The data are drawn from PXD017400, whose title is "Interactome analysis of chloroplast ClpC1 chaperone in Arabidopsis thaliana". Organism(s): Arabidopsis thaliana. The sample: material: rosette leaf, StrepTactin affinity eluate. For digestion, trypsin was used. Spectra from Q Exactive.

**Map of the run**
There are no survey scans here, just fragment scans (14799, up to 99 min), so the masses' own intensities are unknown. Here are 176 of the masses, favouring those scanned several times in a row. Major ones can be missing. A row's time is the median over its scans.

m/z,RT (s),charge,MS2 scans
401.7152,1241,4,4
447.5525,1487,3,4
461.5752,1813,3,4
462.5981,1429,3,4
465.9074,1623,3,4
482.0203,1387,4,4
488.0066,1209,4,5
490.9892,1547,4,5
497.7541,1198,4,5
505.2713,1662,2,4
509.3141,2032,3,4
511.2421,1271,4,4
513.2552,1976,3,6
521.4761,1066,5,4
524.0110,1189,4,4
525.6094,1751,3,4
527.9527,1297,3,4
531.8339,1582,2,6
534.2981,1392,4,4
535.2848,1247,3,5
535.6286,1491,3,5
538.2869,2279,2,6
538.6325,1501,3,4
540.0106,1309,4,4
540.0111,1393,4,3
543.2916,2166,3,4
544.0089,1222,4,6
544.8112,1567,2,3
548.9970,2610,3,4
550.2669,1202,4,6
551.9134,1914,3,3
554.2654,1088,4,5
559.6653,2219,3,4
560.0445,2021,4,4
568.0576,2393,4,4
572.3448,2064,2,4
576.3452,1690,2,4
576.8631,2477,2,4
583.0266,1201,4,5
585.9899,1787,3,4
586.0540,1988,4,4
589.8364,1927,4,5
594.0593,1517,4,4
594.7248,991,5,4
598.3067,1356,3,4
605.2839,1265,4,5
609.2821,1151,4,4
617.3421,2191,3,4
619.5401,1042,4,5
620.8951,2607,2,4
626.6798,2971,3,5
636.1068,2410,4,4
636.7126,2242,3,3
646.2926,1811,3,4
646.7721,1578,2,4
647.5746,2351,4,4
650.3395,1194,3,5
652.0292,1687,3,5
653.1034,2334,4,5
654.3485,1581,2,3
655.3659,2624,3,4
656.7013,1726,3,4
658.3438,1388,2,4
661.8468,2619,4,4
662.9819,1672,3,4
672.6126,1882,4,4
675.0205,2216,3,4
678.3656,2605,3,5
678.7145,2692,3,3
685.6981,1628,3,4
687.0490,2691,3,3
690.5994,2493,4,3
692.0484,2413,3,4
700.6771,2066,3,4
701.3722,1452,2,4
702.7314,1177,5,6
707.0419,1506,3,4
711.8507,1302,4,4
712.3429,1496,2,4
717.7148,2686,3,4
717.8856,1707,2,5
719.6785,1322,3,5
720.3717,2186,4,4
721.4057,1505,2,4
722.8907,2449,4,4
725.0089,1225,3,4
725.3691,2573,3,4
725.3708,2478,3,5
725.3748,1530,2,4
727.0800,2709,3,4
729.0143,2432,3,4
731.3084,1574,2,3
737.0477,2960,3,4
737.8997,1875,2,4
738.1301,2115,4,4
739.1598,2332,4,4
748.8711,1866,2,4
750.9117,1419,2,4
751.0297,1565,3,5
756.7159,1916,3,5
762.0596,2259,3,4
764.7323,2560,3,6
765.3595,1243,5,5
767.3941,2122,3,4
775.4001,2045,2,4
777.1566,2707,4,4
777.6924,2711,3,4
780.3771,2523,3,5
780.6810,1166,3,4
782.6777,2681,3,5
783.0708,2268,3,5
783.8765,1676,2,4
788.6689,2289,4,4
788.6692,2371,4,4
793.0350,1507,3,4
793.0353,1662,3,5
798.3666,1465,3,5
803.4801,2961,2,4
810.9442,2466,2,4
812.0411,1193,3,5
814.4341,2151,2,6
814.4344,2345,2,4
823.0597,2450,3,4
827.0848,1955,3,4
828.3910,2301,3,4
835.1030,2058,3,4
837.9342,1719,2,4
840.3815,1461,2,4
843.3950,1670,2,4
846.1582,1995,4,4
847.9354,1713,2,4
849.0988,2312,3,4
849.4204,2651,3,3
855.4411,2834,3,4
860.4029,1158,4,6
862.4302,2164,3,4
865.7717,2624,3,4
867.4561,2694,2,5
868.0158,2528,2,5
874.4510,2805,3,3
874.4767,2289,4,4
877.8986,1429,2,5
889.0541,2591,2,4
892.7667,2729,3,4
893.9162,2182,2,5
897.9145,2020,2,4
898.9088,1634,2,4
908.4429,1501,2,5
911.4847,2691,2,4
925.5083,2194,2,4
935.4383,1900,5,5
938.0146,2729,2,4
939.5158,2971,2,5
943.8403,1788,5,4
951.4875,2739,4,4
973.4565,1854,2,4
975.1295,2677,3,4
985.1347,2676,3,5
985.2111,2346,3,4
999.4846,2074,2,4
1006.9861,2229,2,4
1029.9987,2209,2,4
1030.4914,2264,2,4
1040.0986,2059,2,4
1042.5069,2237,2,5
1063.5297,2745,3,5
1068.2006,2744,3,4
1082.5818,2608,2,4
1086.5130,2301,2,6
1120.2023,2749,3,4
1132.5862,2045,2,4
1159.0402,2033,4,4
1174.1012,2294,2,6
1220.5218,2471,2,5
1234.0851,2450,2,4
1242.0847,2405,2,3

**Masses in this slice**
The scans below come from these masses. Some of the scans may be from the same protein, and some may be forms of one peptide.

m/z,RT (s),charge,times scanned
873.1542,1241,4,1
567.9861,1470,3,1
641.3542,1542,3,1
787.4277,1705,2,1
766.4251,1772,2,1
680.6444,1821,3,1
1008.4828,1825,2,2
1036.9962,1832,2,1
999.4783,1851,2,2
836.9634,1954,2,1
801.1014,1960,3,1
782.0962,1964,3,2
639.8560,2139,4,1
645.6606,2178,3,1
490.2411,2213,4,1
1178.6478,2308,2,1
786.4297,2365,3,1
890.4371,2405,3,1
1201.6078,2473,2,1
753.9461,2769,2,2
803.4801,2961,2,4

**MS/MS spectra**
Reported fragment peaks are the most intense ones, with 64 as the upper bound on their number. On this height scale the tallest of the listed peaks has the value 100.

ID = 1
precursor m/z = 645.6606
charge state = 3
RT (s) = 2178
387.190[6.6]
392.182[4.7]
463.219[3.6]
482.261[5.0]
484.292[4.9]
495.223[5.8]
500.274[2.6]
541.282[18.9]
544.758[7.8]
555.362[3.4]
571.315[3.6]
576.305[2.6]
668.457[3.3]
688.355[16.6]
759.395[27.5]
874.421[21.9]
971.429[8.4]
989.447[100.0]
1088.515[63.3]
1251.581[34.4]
Explained peaks: {"387.190": "int. SLAD", "392.182": "int. DLY", "463.219": "int. ADLY", "495.223": "y9^2", "541.282": "y5", "544.758": "y10^2", "571.315": "b6", "688.355": "y6", "759.395": "y7", "874.421": "y8", "971.429": "y9-H2O", "989.447": "y9", "1088.515": "y10", "1251.581": "y11"}
Possible identities:
1) LASLADLYVN[Deamidated]DAFGTAHR [90%]
Source protein: Phosphoglycerate kinase 1, chloroplastic (PGK1, Q9LD57) (or a close relative)

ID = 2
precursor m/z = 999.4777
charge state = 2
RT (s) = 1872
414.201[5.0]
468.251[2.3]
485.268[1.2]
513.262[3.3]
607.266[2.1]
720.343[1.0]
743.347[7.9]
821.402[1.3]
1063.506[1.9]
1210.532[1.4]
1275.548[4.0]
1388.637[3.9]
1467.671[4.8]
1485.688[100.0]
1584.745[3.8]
Explained peaks: {"414.201": "b4", "513.262": "b5", "607.266": "y5", "720.343": "y6", "743.347": "y13^2", "821.402": "y7", "1063.506": "y9", "1275.548": "y11", "1388.637": "y12", "1467.671": "y13-H2O", "1485.688": "y13", "1584.745": "y14"}
Possible identities:
1) ADLNVPLD[Dehydrated]DNQTITDDTR [20%]
2) ADLNVPLDD[Dehydrated]NQTITDDTR [20%]
These differ only in where the modification sits.
Source protein: Phosphoglycerate kinase 1, chloroplastic (PGK1, Q9LD57), if the peptide is right

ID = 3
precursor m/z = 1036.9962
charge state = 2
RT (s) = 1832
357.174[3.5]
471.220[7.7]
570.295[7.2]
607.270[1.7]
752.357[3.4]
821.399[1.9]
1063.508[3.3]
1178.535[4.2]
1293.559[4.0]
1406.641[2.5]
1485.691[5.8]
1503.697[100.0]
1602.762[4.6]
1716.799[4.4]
Explained peaks: {"357.174": "b3", "471.220": "b4", "570.295": "b5", "607.270": "y5", "752.357": "y13^2", "821.399": "y7", "1063.508": "y9", "1178.535": "y10", "1293.559": "y11", "1406.641": "y12", "1485.691": "y13-H2O", "1503.697": "y13", "1602.762": "y14", "1716.799": "y15"}
Possible identities:
1) [Carbamidomethyl]-ADLNVPLDDNQTITDDTR [65%]
2) AD[Carbamidomethyl]LNVPLDDNQTITDDTR [5%]
These differ only in where the modification sits.
Source protein: Phosphoglycerate kinase 1, chloroplastic (PGK1, Q9LD57), if the peptide is right

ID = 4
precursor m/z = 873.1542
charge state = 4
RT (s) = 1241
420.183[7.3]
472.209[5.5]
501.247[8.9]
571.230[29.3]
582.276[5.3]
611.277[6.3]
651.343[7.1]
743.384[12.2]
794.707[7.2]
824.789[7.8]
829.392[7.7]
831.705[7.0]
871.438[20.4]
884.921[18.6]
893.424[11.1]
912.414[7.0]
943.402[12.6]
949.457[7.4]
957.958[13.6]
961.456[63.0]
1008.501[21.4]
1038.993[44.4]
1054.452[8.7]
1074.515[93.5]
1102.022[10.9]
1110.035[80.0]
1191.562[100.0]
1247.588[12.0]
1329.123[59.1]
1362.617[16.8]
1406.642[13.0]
Explained peaks: nothing assigned
Possible identities: unidentified

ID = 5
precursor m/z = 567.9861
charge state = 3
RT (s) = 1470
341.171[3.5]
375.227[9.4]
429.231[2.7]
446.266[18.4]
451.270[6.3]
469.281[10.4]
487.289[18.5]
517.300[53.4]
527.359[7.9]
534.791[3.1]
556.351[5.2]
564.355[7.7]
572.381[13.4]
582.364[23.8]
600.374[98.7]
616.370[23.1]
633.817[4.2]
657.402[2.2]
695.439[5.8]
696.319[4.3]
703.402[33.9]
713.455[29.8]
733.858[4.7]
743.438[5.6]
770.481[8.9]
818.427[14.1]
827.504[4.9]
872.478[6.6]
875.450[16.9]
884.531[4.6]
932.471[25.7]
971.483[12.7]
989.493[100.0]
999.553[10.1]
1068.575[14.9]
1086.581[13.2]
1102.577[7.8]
Explained peaks: {"375.227": "y3", "429.231": "y4-NH3", "446.266": "y4", "469.281": "b5-H2O", "487.289": "b5", "517.300": "y5", "534.791": "b12-H2O^2", "572.381": "a6", "582.364": "b6-H2O", "600.374": "b6", "616.370": "y6", "703.402": "y7", "713.455": "b7", "770.481": "b8", "818.427": "y8", "827.504": "b9", "875.450": "y9", "884.531": "b10", "932.471": "y10", "971.483": "y11-H2O", "989.493": "y11", "999.553": "b11", "1068.575": "b12-H2O", "1086.581": "b12", "1102.577": "y12"}
Possible identities:
1) KGVTTIIGGGDSVAAVEK [99%]
Source protein: Phosphoglycerate kinase 1, chloroplastic (PGK1, Q9LD57) (or a close relative)

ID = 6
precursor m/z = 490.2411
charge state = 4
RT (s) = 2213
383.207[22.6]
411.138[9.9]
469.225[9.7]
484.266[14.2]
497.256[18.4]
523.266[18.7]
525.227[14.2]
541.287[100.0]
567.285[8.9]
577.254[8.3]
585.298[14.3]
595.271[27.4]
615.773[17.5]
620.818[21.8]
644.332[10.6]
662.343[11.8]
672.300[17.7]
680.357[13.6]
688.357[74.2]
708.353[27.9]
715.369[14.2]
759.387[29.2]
Explained peaks: {"484.266": "y4", "541.287": "y5", "577.254": "b6-H2O", "595.271": "b6", "680.357": "a7", "688.357": "y6", "708.353": "b7", "759.387": "y7"}
Possible identities:
1) LASLADLYVNDAFGTAHR plus an aluminium ion in place of three protons (+23.958 Da), site not determined [40%]
Source protein: Phosphoglycerate kinase 1, chloroplastic (PGK1, Q9LD57) (or a close relative), if the peptide is right

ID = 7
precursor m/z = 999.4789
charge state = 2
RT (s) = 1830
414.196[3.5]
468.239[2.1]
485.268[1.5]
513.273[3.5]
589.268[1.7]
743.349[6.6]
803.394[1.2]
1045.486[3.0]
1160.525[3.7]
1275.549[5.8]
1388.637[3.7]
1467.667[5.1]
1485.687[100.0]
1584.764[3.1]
Explained peaks: {"414.196": "b4", "513.273": "b5", "589.268": "y5", "743.349": "y13^2", "803.394": "y7", "1045.486": "y9", "1160.525": "y10", "1275.549": "y11", "1388.637": "y12", "1467.667": "y13-H2O", "1485.687": "y13", "1584.764": "y14"}
Possible identities:
1) ADLNVPLDDNQTITD[Dehydrated]DTR [15%]
2) ADLNVPLDDNQTITDD[Dehydrated]TR [15%]
3) ADLNVPLDDNQTITDDT[Dehydrated]R [5%]
4) ADLNVPLDDNQTIT[Dehydrated]DDTR [5%]
These differ only in where the modification sits.
Source protein: Phosphoglycerate kinase 1, chloroplastic (PGK1, Q9LD57), if the peptide is right

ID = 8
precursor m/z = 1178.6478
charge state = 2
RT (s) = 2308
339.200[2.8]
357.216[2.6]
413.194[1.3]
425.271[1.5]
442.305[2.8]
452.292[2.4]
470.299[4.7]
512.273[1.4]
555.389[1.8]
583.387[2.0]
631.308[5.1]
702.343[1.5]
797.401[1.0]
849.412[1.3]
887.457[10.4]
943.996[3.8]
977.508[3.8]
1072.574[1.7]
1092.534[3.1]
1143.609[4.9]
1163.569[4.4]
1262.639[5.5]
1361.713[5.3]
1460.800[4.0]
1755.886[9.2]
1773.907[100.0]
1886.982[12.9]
Explained peaks: {"339.200": "b4-H2O", "357.216": "b4", "442.305": "a5", "452.292": "b5-H2O", "470.299": "b5", "512.273": "int. PTDVV", "555.389": "a6", "583.387": "b6", "631.308": "y6", "702.343": "y7", "849.412": "y8", "887.457": "y17^2", "943.996": "y18^2", "977.508": "y9", "1092.534": "y10", "1163.569": "y11", "1262.639": "y12", "1361.713": "y13", "1755.886": "y17-H2O", "1773.907": "y17", "1886.982": "y18"}
Possible identities:
1) GVSLLLPTDVVVADKFAPDANSK [99%]
Source protein: Phosphoglycerate kinase 1, chloroplastic (PGK1, Q9LD57)

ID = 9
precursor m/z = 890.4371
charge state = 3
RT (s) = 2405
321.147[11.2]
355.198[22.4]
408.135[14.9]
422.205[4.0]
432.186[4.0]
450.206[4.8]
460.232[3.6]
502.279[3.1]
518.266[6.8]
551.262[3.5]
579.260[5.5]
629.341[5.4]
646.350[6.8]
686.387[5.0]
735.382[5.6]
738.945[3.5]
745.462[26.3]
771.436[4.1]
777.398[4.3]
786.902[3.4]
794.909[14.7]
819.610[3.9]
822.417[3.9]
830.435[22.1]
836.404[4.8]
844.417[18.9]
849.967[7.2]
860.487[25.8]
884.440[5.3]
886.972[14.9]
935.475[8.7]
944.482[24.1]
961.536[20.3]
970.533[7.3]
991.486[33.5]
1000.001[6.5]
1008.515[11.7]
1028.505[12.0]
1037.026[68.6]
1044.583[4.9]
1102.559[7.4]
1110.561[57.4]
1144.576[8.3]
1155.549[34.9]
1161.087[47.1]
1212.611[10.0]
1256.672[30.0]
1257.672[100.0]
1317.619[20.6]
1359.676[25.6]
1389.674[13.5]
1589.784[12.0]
Explained peaks: {"422.205": "a5", "432.186": "b5-H2O", "450.206": "b5", "579.260": "b6-H2O", "735.382": "y13-H2O^2", "745.462": "y7", "794.909": "y14^2", "830.435": "y15^2", "860.487": "y8", "884.440": "parent-H2O^3", "886.972": "y16^2", "935.475": "y17-H2O^2", "944.482": "y17^2", "961.536": "y9", "1000.001": "y18-NH3^2", "1008.515": "y18^2", "1028.505": "y19-NH3^2", "1037.026": "y19^2", "1110.561": "y20^2", "1161.087": "y21^2"}
Possible identities:
1) GAGYTFGQDIATQFNHTN[Deamidated]GLSLISR [99%]
Source protein: Serine/threonine-protein phosphatase PP2A-5 catalytic subunit (PP2A5, O04951)

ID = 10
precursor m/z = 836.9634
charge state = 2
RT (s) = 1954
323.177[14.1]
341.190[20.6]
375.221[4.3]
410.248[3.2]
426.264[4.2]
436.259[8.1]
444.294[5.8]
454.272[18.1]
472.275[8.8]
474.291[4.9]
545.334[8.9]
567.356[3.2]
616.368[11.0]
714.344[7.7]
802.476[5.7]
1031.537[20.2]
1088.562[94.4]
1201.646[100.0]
Explained peaks: {"375.221": "y3", "454.272": "b5-H2O", "472.275": "b5", "474.291": "y4", "545.334": "y5", "567.356": "b6-H2O", "616.368": "y6", "802.476": "y8", "1031.537": "y11", "1088.562": "y12", "1201.646": "y13"}
Possible identities:
1) GVTTIIGGGDSVAAVEKV [90%]
Source protein: Phosphoglycerate kinase 1, chloroplastic (PGK1, Q9LD57) (or a close relative)

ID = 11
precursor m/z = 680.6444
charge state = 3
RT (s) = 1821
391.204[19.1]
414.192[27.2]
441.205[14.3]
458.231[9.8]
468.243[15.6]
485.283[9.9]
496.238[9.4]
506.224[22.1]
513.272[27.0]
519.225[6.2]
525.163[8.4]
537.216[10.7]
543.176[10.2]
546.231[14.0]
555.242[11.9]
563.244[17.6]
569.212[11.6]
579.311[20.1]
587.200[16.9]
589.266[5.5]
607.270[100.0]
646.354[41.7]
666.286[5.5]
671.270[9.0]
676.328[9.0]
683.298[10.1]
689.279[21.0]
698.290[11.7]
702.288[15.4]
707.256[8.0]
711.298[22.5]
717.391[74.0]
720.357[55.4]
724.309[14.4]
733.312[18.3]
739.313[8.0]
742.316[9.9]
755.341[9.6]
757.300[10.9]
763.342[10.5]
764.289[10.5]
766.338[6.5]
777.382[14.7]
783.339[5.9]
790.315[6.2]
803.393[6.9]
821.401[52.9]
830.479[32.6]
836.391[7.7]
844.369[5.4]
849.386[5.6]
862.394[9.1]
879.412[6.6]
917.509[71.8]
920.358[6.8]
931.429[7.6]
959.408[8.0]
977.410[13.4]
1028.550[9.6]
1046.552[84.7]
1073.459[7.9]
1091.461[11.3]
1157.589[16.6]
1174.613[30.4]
Explained peaks: {"414.192": "b4", "496.238": "b5-NH3", "506.224": "y4", "513.272": "b5", "589.266": "y5-H2O", "607.270": "y5", "707.256": "int. PLD[Cation:Al]DNQ", "720.357": "y6", "803.393": "y7-H2O", "821.401": "y7", "844.369": "b8-H2O", "862.394": "b8", "959.408": "b9-H2O", "977.410": "b9", "1073.459": "b10-H2O", "1091.461": "b10"}
Possible identities:
1) ADLNVPLDDNQTITDDTR plus an aluminium ion in place of three protons (+23.958 Da), site not determined [90%]
Source protein: Phosphoglycerate kinase 1, chloroplastic (PGK1, Q9LD57)

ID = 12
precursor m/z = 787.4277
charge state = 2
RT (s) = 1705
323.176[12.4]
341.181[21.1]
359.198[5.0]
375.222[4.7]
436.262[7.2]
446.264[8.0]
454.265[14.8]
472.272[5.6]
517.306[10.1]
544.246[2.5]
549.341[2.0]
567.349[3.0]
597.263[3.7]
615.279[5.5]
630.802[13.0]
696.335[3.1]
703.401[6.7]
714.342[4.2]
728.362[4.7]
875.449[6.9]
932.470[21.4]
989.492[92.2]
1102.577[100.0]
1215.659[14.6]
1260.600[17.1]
Compared with scan 10, the neutral mass is about 99.07 Da lighter. Recurring here: scan 10's b5. Shifted by that mass: scan 10's y4 to 375.222 (y3 here), y5 to 446.264 (y4 here), y8 to 703.401 (y7 here), y11 to 932.470 (y10 here), y12 to 989.492 (y11 here).
Explained peaks: {"341.181": "b4-H2O", "359.198": "b4", "375.222": "y3", "446.264": "y4", "454.265": "b5-H2O", "472.272": "b5", "567.349": "b6-H2O", "703.401": "y7", "875.449": "y9", "932.470": "y10", "989.492": "y11", "1102.577": "y12", "1215.659": "y13"}
Possible identities:
1) GVTTIIGGGDSVAAVEK [99%]
Source protein: Phosphoglycerate kinase 1, chloroplastic (PGK1, Q9LD57) (or a close relative)

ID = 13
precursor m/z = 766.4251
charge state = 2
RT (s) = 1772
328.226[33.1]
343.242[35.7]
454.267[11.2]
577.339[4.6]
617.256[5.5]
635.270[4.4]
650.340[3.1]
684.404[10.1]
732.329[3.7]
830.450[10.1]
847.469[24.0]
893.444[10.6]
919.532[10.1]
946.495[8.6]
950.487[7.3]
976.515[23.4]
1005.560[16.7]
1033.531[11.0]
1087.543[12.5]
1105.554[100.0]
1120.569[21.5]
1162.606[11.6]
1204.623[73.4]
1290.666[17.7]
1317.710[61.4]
Explained peaks: {"328.226": "b3", "454.267": "y4-NH3", "684.404": "y6", "830.450": "y7-NH3", "847.469": "y7", "976.515": "y8", "1087.543": "y9-H2O", "1105.554": "y9", "1204.623": "y10", "1317.710": "y11"}
Possible identities:
1) TILVEEYNVQPVK [99%]
Source protein: Serine/threonine-protein phosphatase PP2A-5 catalytic subunit (PP2A5, O04951)

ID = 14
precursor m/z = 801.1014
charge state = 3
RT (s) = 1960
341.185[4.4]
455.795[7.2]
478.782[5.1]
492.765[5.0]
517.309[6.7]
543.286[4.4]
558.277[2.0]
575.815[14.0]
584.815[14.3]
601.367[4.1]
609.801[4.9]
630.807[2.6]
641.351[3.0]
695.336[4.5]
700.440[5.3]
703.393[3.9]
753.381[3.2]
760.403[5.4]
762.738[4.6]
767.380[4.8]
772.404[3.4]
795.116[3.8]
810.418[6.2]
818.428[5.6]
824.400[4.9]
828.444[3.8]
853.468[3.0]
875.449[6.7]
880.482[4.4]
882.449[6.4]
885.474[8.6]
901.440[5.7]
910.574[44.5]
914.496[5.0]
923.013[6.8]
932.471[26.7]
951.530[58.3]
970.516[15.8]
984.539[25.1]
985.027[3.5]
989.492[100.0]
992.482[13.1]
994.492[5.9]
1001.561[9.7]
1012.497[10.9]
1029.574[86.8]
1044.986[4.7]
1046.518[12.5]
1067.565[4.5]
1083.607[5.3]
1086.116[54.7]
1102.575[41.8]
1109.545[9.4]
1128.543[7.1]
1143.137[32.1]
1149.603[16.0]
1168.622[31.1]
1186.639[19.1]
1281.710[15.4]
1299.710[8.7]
Explained peaks: {"492.765": "b9^2", "543.286": "b10^2", "584.815": "b11-H2O^2", "641.351": "b12-H2O^2", "703.393": "y7", "818.428": "y8", "828.444": "b7", "875.449": "y9", "885.474": "b8", "932.471": "y10", "984.539": "b9", "989.492": "y11", "1067.565": "b10-H2O", "1102.575": "y12", "1168.622": "b11-H2O", "1186.639": "b11", "1281.710": "b12-H2O", "1299.710": "b12"}
Possible identities:
1) LAELSEK[Carbamidomethyl]GVTTIIGGGDSVAAVEK [20%]
2) LAELSE[Carbamidomethyl]KGVTTIIGGGDSVAAVEK [5%]
3) LAE[Carbamidomethyl]LSEKGVTTIIGGGDSVAAVEK [5%]
These differ only in where the modification sits.
Source protein: Phosphoglycerate kinase 1, chloroplastic (PGK1, Q9LD57), if the peptide is right

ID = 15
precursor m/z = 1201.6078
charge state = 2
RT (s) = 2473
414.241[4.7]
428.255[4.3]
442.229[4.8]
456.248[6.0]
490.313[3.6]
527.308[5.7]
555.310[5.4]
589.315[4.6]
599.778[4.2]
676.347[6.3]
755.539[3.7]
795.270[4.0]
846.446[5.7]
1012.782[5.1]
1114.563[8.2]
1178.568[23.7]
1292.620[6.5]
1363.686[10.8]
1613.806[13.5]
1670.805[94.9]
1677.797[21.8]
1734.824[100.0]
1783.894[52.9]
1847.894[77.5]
Explained peaks: {"442.229": "b5", "555.310": "b6", "589.315": "y5", "676.347": "y6", "846.446": "y8", "1114.563": "y10-CH4SO", "1178.568": "y10", "1613.806": "b16", "1677.797": "y15", "1734.824": "y16", "1783.894": "y17-CH4SO", "1847.894": "y17"}
Possible identities:
1) VEGVGIIGGEEAINW[Dioxidation]GLSGPM[Oxidation]LR [40%]
Source protein: NAD(P)H-quinone oxidoreductase subunit H, chloroplastic (ndhH, P56753), if the peptide is right

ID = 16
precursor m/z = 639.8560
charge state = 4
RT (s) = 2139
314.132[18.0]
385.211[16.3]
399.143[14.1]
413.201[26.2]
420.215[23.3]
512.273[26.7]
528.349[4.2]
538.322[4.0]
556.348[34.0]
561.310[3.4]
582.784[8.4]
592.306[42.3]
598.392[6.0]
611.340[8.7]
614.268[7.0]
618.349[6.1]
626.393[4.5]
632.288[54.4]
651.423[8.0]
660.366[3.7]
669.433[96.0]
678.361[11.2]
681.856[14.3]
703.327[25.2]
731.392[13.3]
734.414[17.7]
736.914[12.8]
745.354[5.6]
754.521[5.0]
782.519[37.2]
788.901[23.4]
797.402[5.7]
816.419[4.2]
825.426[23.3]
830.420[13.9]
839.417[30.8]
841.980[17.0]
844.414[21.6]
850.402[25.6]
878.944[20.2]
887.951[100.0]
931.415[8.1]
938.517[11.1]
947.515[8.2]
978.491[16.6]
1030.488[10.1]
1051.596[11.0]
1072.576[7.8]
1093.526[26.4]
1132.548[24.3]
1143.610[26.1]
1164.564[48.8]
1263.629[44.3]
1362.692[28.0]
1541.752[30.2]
Explained peaks: {"385.211": "int. VVAD", "420.215": "y4", "512.273": "int. PTDVV", "528.349": "a6", "556.348": "b6", "582.784": "y11^2", "592.306": "y17^3", "611.340": "int. PTDVVV", "614.268": "y6-H2O", "632.288": "y6", "651.423": "b7-H2O", "669.433": "b7", "681.856": "y13^2", "703.327": "y7", "731.392": "y14^2", "754.521": "a8", "782.519": "b8", "788.901": "y15^2", "830.420": "y16-H2O^2", "839.417": "y16^2", "850.402": "y8", "878.944": "y17-H2O^2", "887.951": "y17^2", "978.491": "y9", "1093.526": "y10", "1164.564": "y11", "1263.629": "y12", "1362.692": "y13"}
Possible identities:
1) AKGVSLLLPTDVVVADKFAPDAN[Deamidated]SK [95%]
Source protein: Phosphoglycerate kinase 1, chloroplastic (PGK1, Q9LD57)

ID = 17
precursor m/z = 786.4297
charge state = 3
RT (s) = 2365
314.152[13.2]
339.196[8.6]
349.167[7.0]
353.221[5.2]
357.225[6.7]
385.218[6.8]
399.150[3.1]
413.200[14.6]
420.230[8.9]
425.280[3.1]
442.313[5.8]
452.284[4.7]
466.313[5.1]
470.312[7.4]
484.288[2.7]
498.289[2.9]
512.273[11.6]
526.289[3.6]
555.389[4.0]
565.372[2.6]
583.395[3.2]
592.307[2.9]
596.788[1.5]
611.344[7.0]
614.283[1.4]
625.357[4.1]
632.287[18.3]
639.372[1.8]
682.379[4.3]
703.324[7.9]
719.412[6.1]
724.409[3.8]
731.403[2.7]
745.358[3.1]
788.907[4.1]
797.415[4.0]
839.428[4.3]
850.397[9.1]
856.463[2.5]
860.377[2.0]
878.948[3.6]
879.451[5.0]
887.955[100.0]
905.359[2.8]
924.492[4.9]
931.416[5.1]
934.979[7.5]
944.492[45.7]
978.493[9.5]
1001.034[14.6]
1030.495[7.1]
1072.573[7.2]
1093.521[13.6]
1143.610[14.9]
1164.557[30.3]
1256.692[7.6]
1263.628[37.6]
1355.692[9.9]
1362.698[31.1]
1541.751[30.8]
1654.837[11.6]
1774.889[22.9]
Relative to scan 8, this peptide measures about 0.99 Da heavier. Moved by the same mass: that scan's y6 to 632.287, y7 to 703.324, y8 to 850.397, y9 to 978.493, y10 to 1093.521.
Explained peaks: {"399.150": "int. PDAN[Deamidated]", "425.280": "int. LLPT", "452.284": "b5-H2O", "512.273": "int. PTDVV", "565.372": "b6-H2O", "611.344": "int. PTDVVV", "614.283": "y6-H2O", "632.287": "y6", "703.324": "y7", "788.907": "y15^2", "839.428": "y16^2", "850.397": "y8", "878.948": "y17-H2O^2", "879.451": "y17-H2O^2 13C", "887.955": "y17^2", "944.492": "y18^2", "978.493": "y9", "1001.034": "y19^2", "1093.521": "y10", "1164.557": "y11", "1263.628": "y12", "1362.698": "y13", "1774.889": "y17"}
Possible identities:
1) GVSLLLPTDVVVADKFAPDAN[Deamidated]SK [95%]
Source protein: Phosphoglycerate kinase 1, chloroplastic (PGK1, Q9LD57)

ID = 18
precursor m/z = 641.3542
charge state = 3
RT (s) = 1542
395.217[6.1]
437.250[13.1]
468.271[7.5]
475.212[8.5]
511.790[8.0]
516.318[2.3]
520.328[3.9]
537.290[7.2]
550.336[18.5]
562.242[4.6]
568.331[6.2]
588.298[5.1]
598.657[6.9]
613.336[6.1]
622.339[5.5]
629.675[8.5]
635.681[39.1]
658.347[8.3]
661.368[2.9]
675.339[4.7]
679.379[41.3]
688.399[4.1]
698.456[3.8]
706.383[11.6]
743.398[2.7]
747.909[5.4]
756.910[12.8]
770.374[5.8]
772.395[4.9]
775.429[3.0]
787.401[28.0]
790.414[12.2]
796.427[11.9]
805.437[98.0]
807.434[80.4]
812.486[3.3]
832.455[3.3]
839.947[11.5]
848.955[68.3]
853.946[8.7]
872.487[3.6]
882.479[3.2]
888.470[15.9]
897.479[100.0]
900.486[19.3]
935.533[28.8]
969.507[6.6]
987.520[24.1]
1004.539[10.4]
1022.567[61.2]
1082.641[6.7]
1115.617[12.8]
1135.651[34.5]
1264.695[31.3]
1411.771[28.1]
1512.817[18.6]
Explained peaks: {"395.217": "y6-H2O^2", "437.250": "y3", "468.271": "y7^2", "511.790": "y8^2", "537.290": "y13^3", "550.336": "y4", "568.331": "y9^2", "598.657": "y15^3", "613.336": "b11-H2O^2", "622.339": "b11^2", "635.681": "parent-NH3^3", "661.368": "y5-H2O", "675.339": "int. PTFELS", "679.379": "y5", "706.383": "y11^2", "743.398": "b13^2", "747.909": "y12-H2O^2", "756.910": "y12^2", "770.374": "b7-NH3", "787.401": "b7", "790.414": "y6-NH3", "796.427": "y13-H2O^2", "805.437": "y13^2", "807.434": "y6", "839.947": "y14-H2O^2", "848.955": "y14^2", "872.487": "a8", "882.479": "b8-H2O", "888.470": "y15-H2O^2", "897.479": "y15^2", "900.486": "b8", "935.533": "y7", "969.507": "b9-H2O", "987.520": "b9", "1022.567": "y8", "1115.617": "b10", "1135.651": "y9", "1264.695": "y10", "1411.771": "y11", "1512.817": "y12"}
Possible identities:
1) KPSPTFELSKQELYVR [99%]
Source protein: NAD(P)H-quinone oxidoreductase subunit H, chloroplastic (ndhH, P56753)

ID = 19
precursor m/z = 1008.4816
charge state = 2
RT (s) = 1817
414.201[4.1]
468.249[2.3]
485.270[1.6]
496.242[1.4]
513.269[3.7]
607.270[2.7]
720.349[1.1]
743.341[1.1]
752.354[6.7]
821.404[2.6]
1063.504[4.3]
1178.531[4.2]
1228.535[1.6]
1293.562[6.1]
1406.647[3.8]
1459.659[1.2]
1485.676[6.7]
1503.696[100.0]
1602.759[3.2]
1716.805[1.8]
Relative to scan 11, the neutral mass is about 23.96 Da lighter. Shared peaks include scan 11's b4, b5, y5, y6 and y7.
Explained peaks: {"414.201": "b4", "485.270": "a5", "496.242": "b5-NH3", "513.269": "b5", "607.270": "y5", "720.349": "y6", "743.341": "y13-H2O^2", "752.354": "y13^2", "821.404": "y7", "1063.504": "y9", "1178.531": "y10", "1293.562": "y11", "1406.647": "y12", "1485.676": "y13-H2O", "1503.696": "y13", "1602.759": "y14", "1716.805": "y15"}
Possible identities:
1) ADLNVPLDDNQTITDDTR [99%]
Source protein: Phosphoglycerate kinase 1, chloroplastic (PGK1, Q9LD57)

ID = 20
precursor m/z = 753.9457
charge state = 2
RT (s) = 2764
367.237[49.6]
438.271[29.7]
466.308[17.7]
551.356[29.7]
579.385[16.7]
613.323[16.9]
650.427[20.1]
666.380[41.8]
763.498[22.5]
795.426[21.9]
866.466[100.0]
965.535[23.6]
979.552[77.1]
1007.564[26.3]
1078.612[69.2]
Explained peaks: {"367.237": "b4", "438.271": "int. PGVIA", "466.308": "b5", "551.356": "int. PGVIAL", "579.385": "b6", "650.427": "b7", "763.498": "b8", "1007.564": "b10", "1078.612": "b11"}
Possible identities:
1) VLPGVIALDEAIPVT [99%]
Source protein: Phosphoglycerate kinase 1, chloroplastic (PGK1, Q9LD57)

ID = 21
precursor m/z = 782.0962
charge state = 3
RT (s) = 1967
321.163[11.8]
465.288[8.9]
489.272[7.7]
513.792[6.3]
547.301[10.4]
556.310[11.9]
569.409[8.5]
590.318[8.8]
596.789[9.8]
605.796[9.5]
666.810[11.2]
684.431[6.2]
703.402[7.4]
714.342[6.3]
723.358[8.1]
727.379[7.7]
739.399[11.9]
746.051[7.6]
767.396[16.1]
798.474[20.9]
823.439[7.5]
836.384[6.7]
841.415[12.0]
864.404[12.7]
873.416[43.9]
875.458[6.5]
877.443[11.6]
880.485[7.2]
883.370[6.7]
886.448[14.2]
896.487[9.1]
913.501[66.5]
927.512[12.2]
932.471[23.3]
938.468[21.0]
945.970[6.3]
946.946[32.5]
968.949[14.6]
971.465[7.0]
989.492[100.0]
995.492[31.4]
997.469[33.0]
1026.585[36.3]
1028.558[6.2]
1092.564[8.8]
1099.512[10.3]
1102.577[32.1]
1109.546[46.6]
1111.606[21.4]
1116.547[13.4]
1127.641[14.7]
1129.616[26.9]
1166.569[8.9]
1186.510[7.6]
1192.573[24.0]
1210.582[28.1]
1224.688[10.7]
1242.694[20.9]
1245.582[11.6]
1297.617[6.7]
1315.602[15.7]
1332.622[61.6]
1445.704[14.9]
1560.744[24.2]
Relative to scan 5, this peptide measures about 642.33 Da heavier. Recurring here: scan 5's y7, y9, y10, y11 and y12. Moved by the same mass: scan 5's b5 to 1129.616 (b11 here), b6 to 1242.694 (b12 here).
Explained peaks: {"556.310": "b11-H2O^2", "703.402": "y7", "875.458": "y9", "927.512": "b9", "932.471": "y10", "989.492": "y11", "1028.558": "b10", "1102.577": "y12", "1111.606": "b11-H2O", "1129.616": "b11", "1224.688": "b12-H2O", "1242.694": "b12"}
Possible identities:
1) LAELSEKGVTTIIGGGDSVAAVEK [90%]
Source protein: Phosphoglycerate kinase 1, chloroplastic (PGK1, Q9LD57)

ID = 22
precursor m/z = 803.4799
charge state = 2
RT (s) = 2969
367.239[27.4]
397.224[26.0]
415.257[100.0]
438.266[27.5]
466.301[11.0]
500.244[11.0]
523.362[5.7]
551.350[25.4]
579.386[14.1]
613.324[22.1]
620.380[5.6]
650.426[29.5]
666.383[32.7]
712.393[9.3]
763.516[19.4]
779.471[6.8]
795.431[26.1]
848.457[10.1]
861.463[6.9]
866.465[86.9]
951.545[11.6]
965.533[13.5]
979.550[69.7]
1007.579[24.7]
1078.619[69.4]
Compared with scan 20, the neutral mass is about 99.07 Da heavier. Shared peaks include scan 20's b4, b5, b6, b7, b8, b10 and b11.
Explained peaks: {"367.239": "b4", "415.257": "y4", "466.301": "b5", "579.386": "b6", "650.426": "b7", "763.516": "b8", "1007.579": "b10", "1078.619": "b11"}
Possible identities:
1) VLPGVIALDEAIPVTV [99%]
Source protein: Phosphoglycerate kinase 1, chloroplastic (PGK1, Q9LD57)

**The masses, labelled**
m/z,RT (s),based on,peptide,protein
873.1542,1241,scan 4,unassigned,-
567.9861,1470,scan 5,KGVTTIIGGGDSVAAVEK,PGK1 (or a close relative)
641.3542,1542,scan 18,KPSPTFELSKQELYVR,ndhH
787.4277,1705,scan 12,GVTTIIGGGDSVAAVEK,PGK1 (or a close relative)
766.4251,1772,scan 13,TILVEEYNVQPVK,PP2A5
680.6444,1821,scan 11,ADLNVPLDDNQTITDDTR with an aluminium ion in place of three protons (+23.958 Da); the site is not settled,PGK1
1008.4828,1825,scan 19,ADLNVPLDDNQTITDDTR,PGK1
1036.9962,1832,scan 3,[Carbamidomethyl]-ADLNVPLDDNQTITDDTR (uncertain),"PGK1, if the peptide is right"
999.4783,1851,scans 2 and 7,ADLNVPLD[Dehydrated]DNQTITDDTR (only a guess),"PGK1, if the peptide is right"
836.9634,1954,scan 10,GVTTIIGGGDSVAAVEKV,PGK1 (or a close relative)
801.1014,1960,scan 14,LAELSEK[Carbamidomethyl]GVTTIIGGGDSVAAVEK (only a guess),"PGK1, if the peptide is right"
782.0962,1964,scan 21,LAELSEKGVTTIIGGGDSVAAVEK,PGK1
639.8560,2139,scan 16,AKGVSLLLPTDVVVADKFAPDAN[Deamidated]SK,PGK1
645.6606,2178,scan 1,LASLADLYVN[Deamidated]DAFGTAHR,PGK1 (or a close relative)
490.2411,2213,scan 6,"LASLADLYVNDAFGTAHR and an aluminium ion in place of three protons (+23.958 Da), position not fixed by the fragments (only a guess)","PGK1 (or a close relative), if the peptide is right"
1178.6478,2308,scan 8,GVSLLLPTDVVVADKFAPDANSK,PGK1
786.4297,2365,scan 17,GVSLLLPTDVVVADKFAPDAN[Deamidated]SK,PGK1
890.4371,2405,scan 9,GAGYTFGQDIATQFNHTN[Deamidated]GLSLISR,PP2A5
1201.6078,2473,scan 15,VEGVGIIGGEEAINW[Dioxidation]GLSGPM[Oxidation]LR (only a guess),"ndhH, if the peptide is right"
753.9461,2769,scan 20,VLPGVIALDEAIPVT,PGK1
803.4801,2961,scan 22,VLPGVIALDEAIPVTV,PGK1

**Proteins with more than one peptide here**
- Scans 1, 5, 8, 10, 11, 12, 16, 17, 19, 20, 21 and 22: 10 peptides of Phosphoglycerate kinase 1, chloroplastic (PGK1, Q9LD57). These scans cover residues 99-116, 213-230, 335-359, 418-442 and 466-481 of its 481 residues. 4 of the peptides could also come from a close relative. Scans 2, 3, 6, 7 and 14 may belong here too.
- Scans 9 and 13: 2 peptides of Serine/threonine-protein phosphatase PP2A-5 catalytic subunit (PP2A5, O04951). These scans cover residues 35-47 and 213-237 of its 307 residues.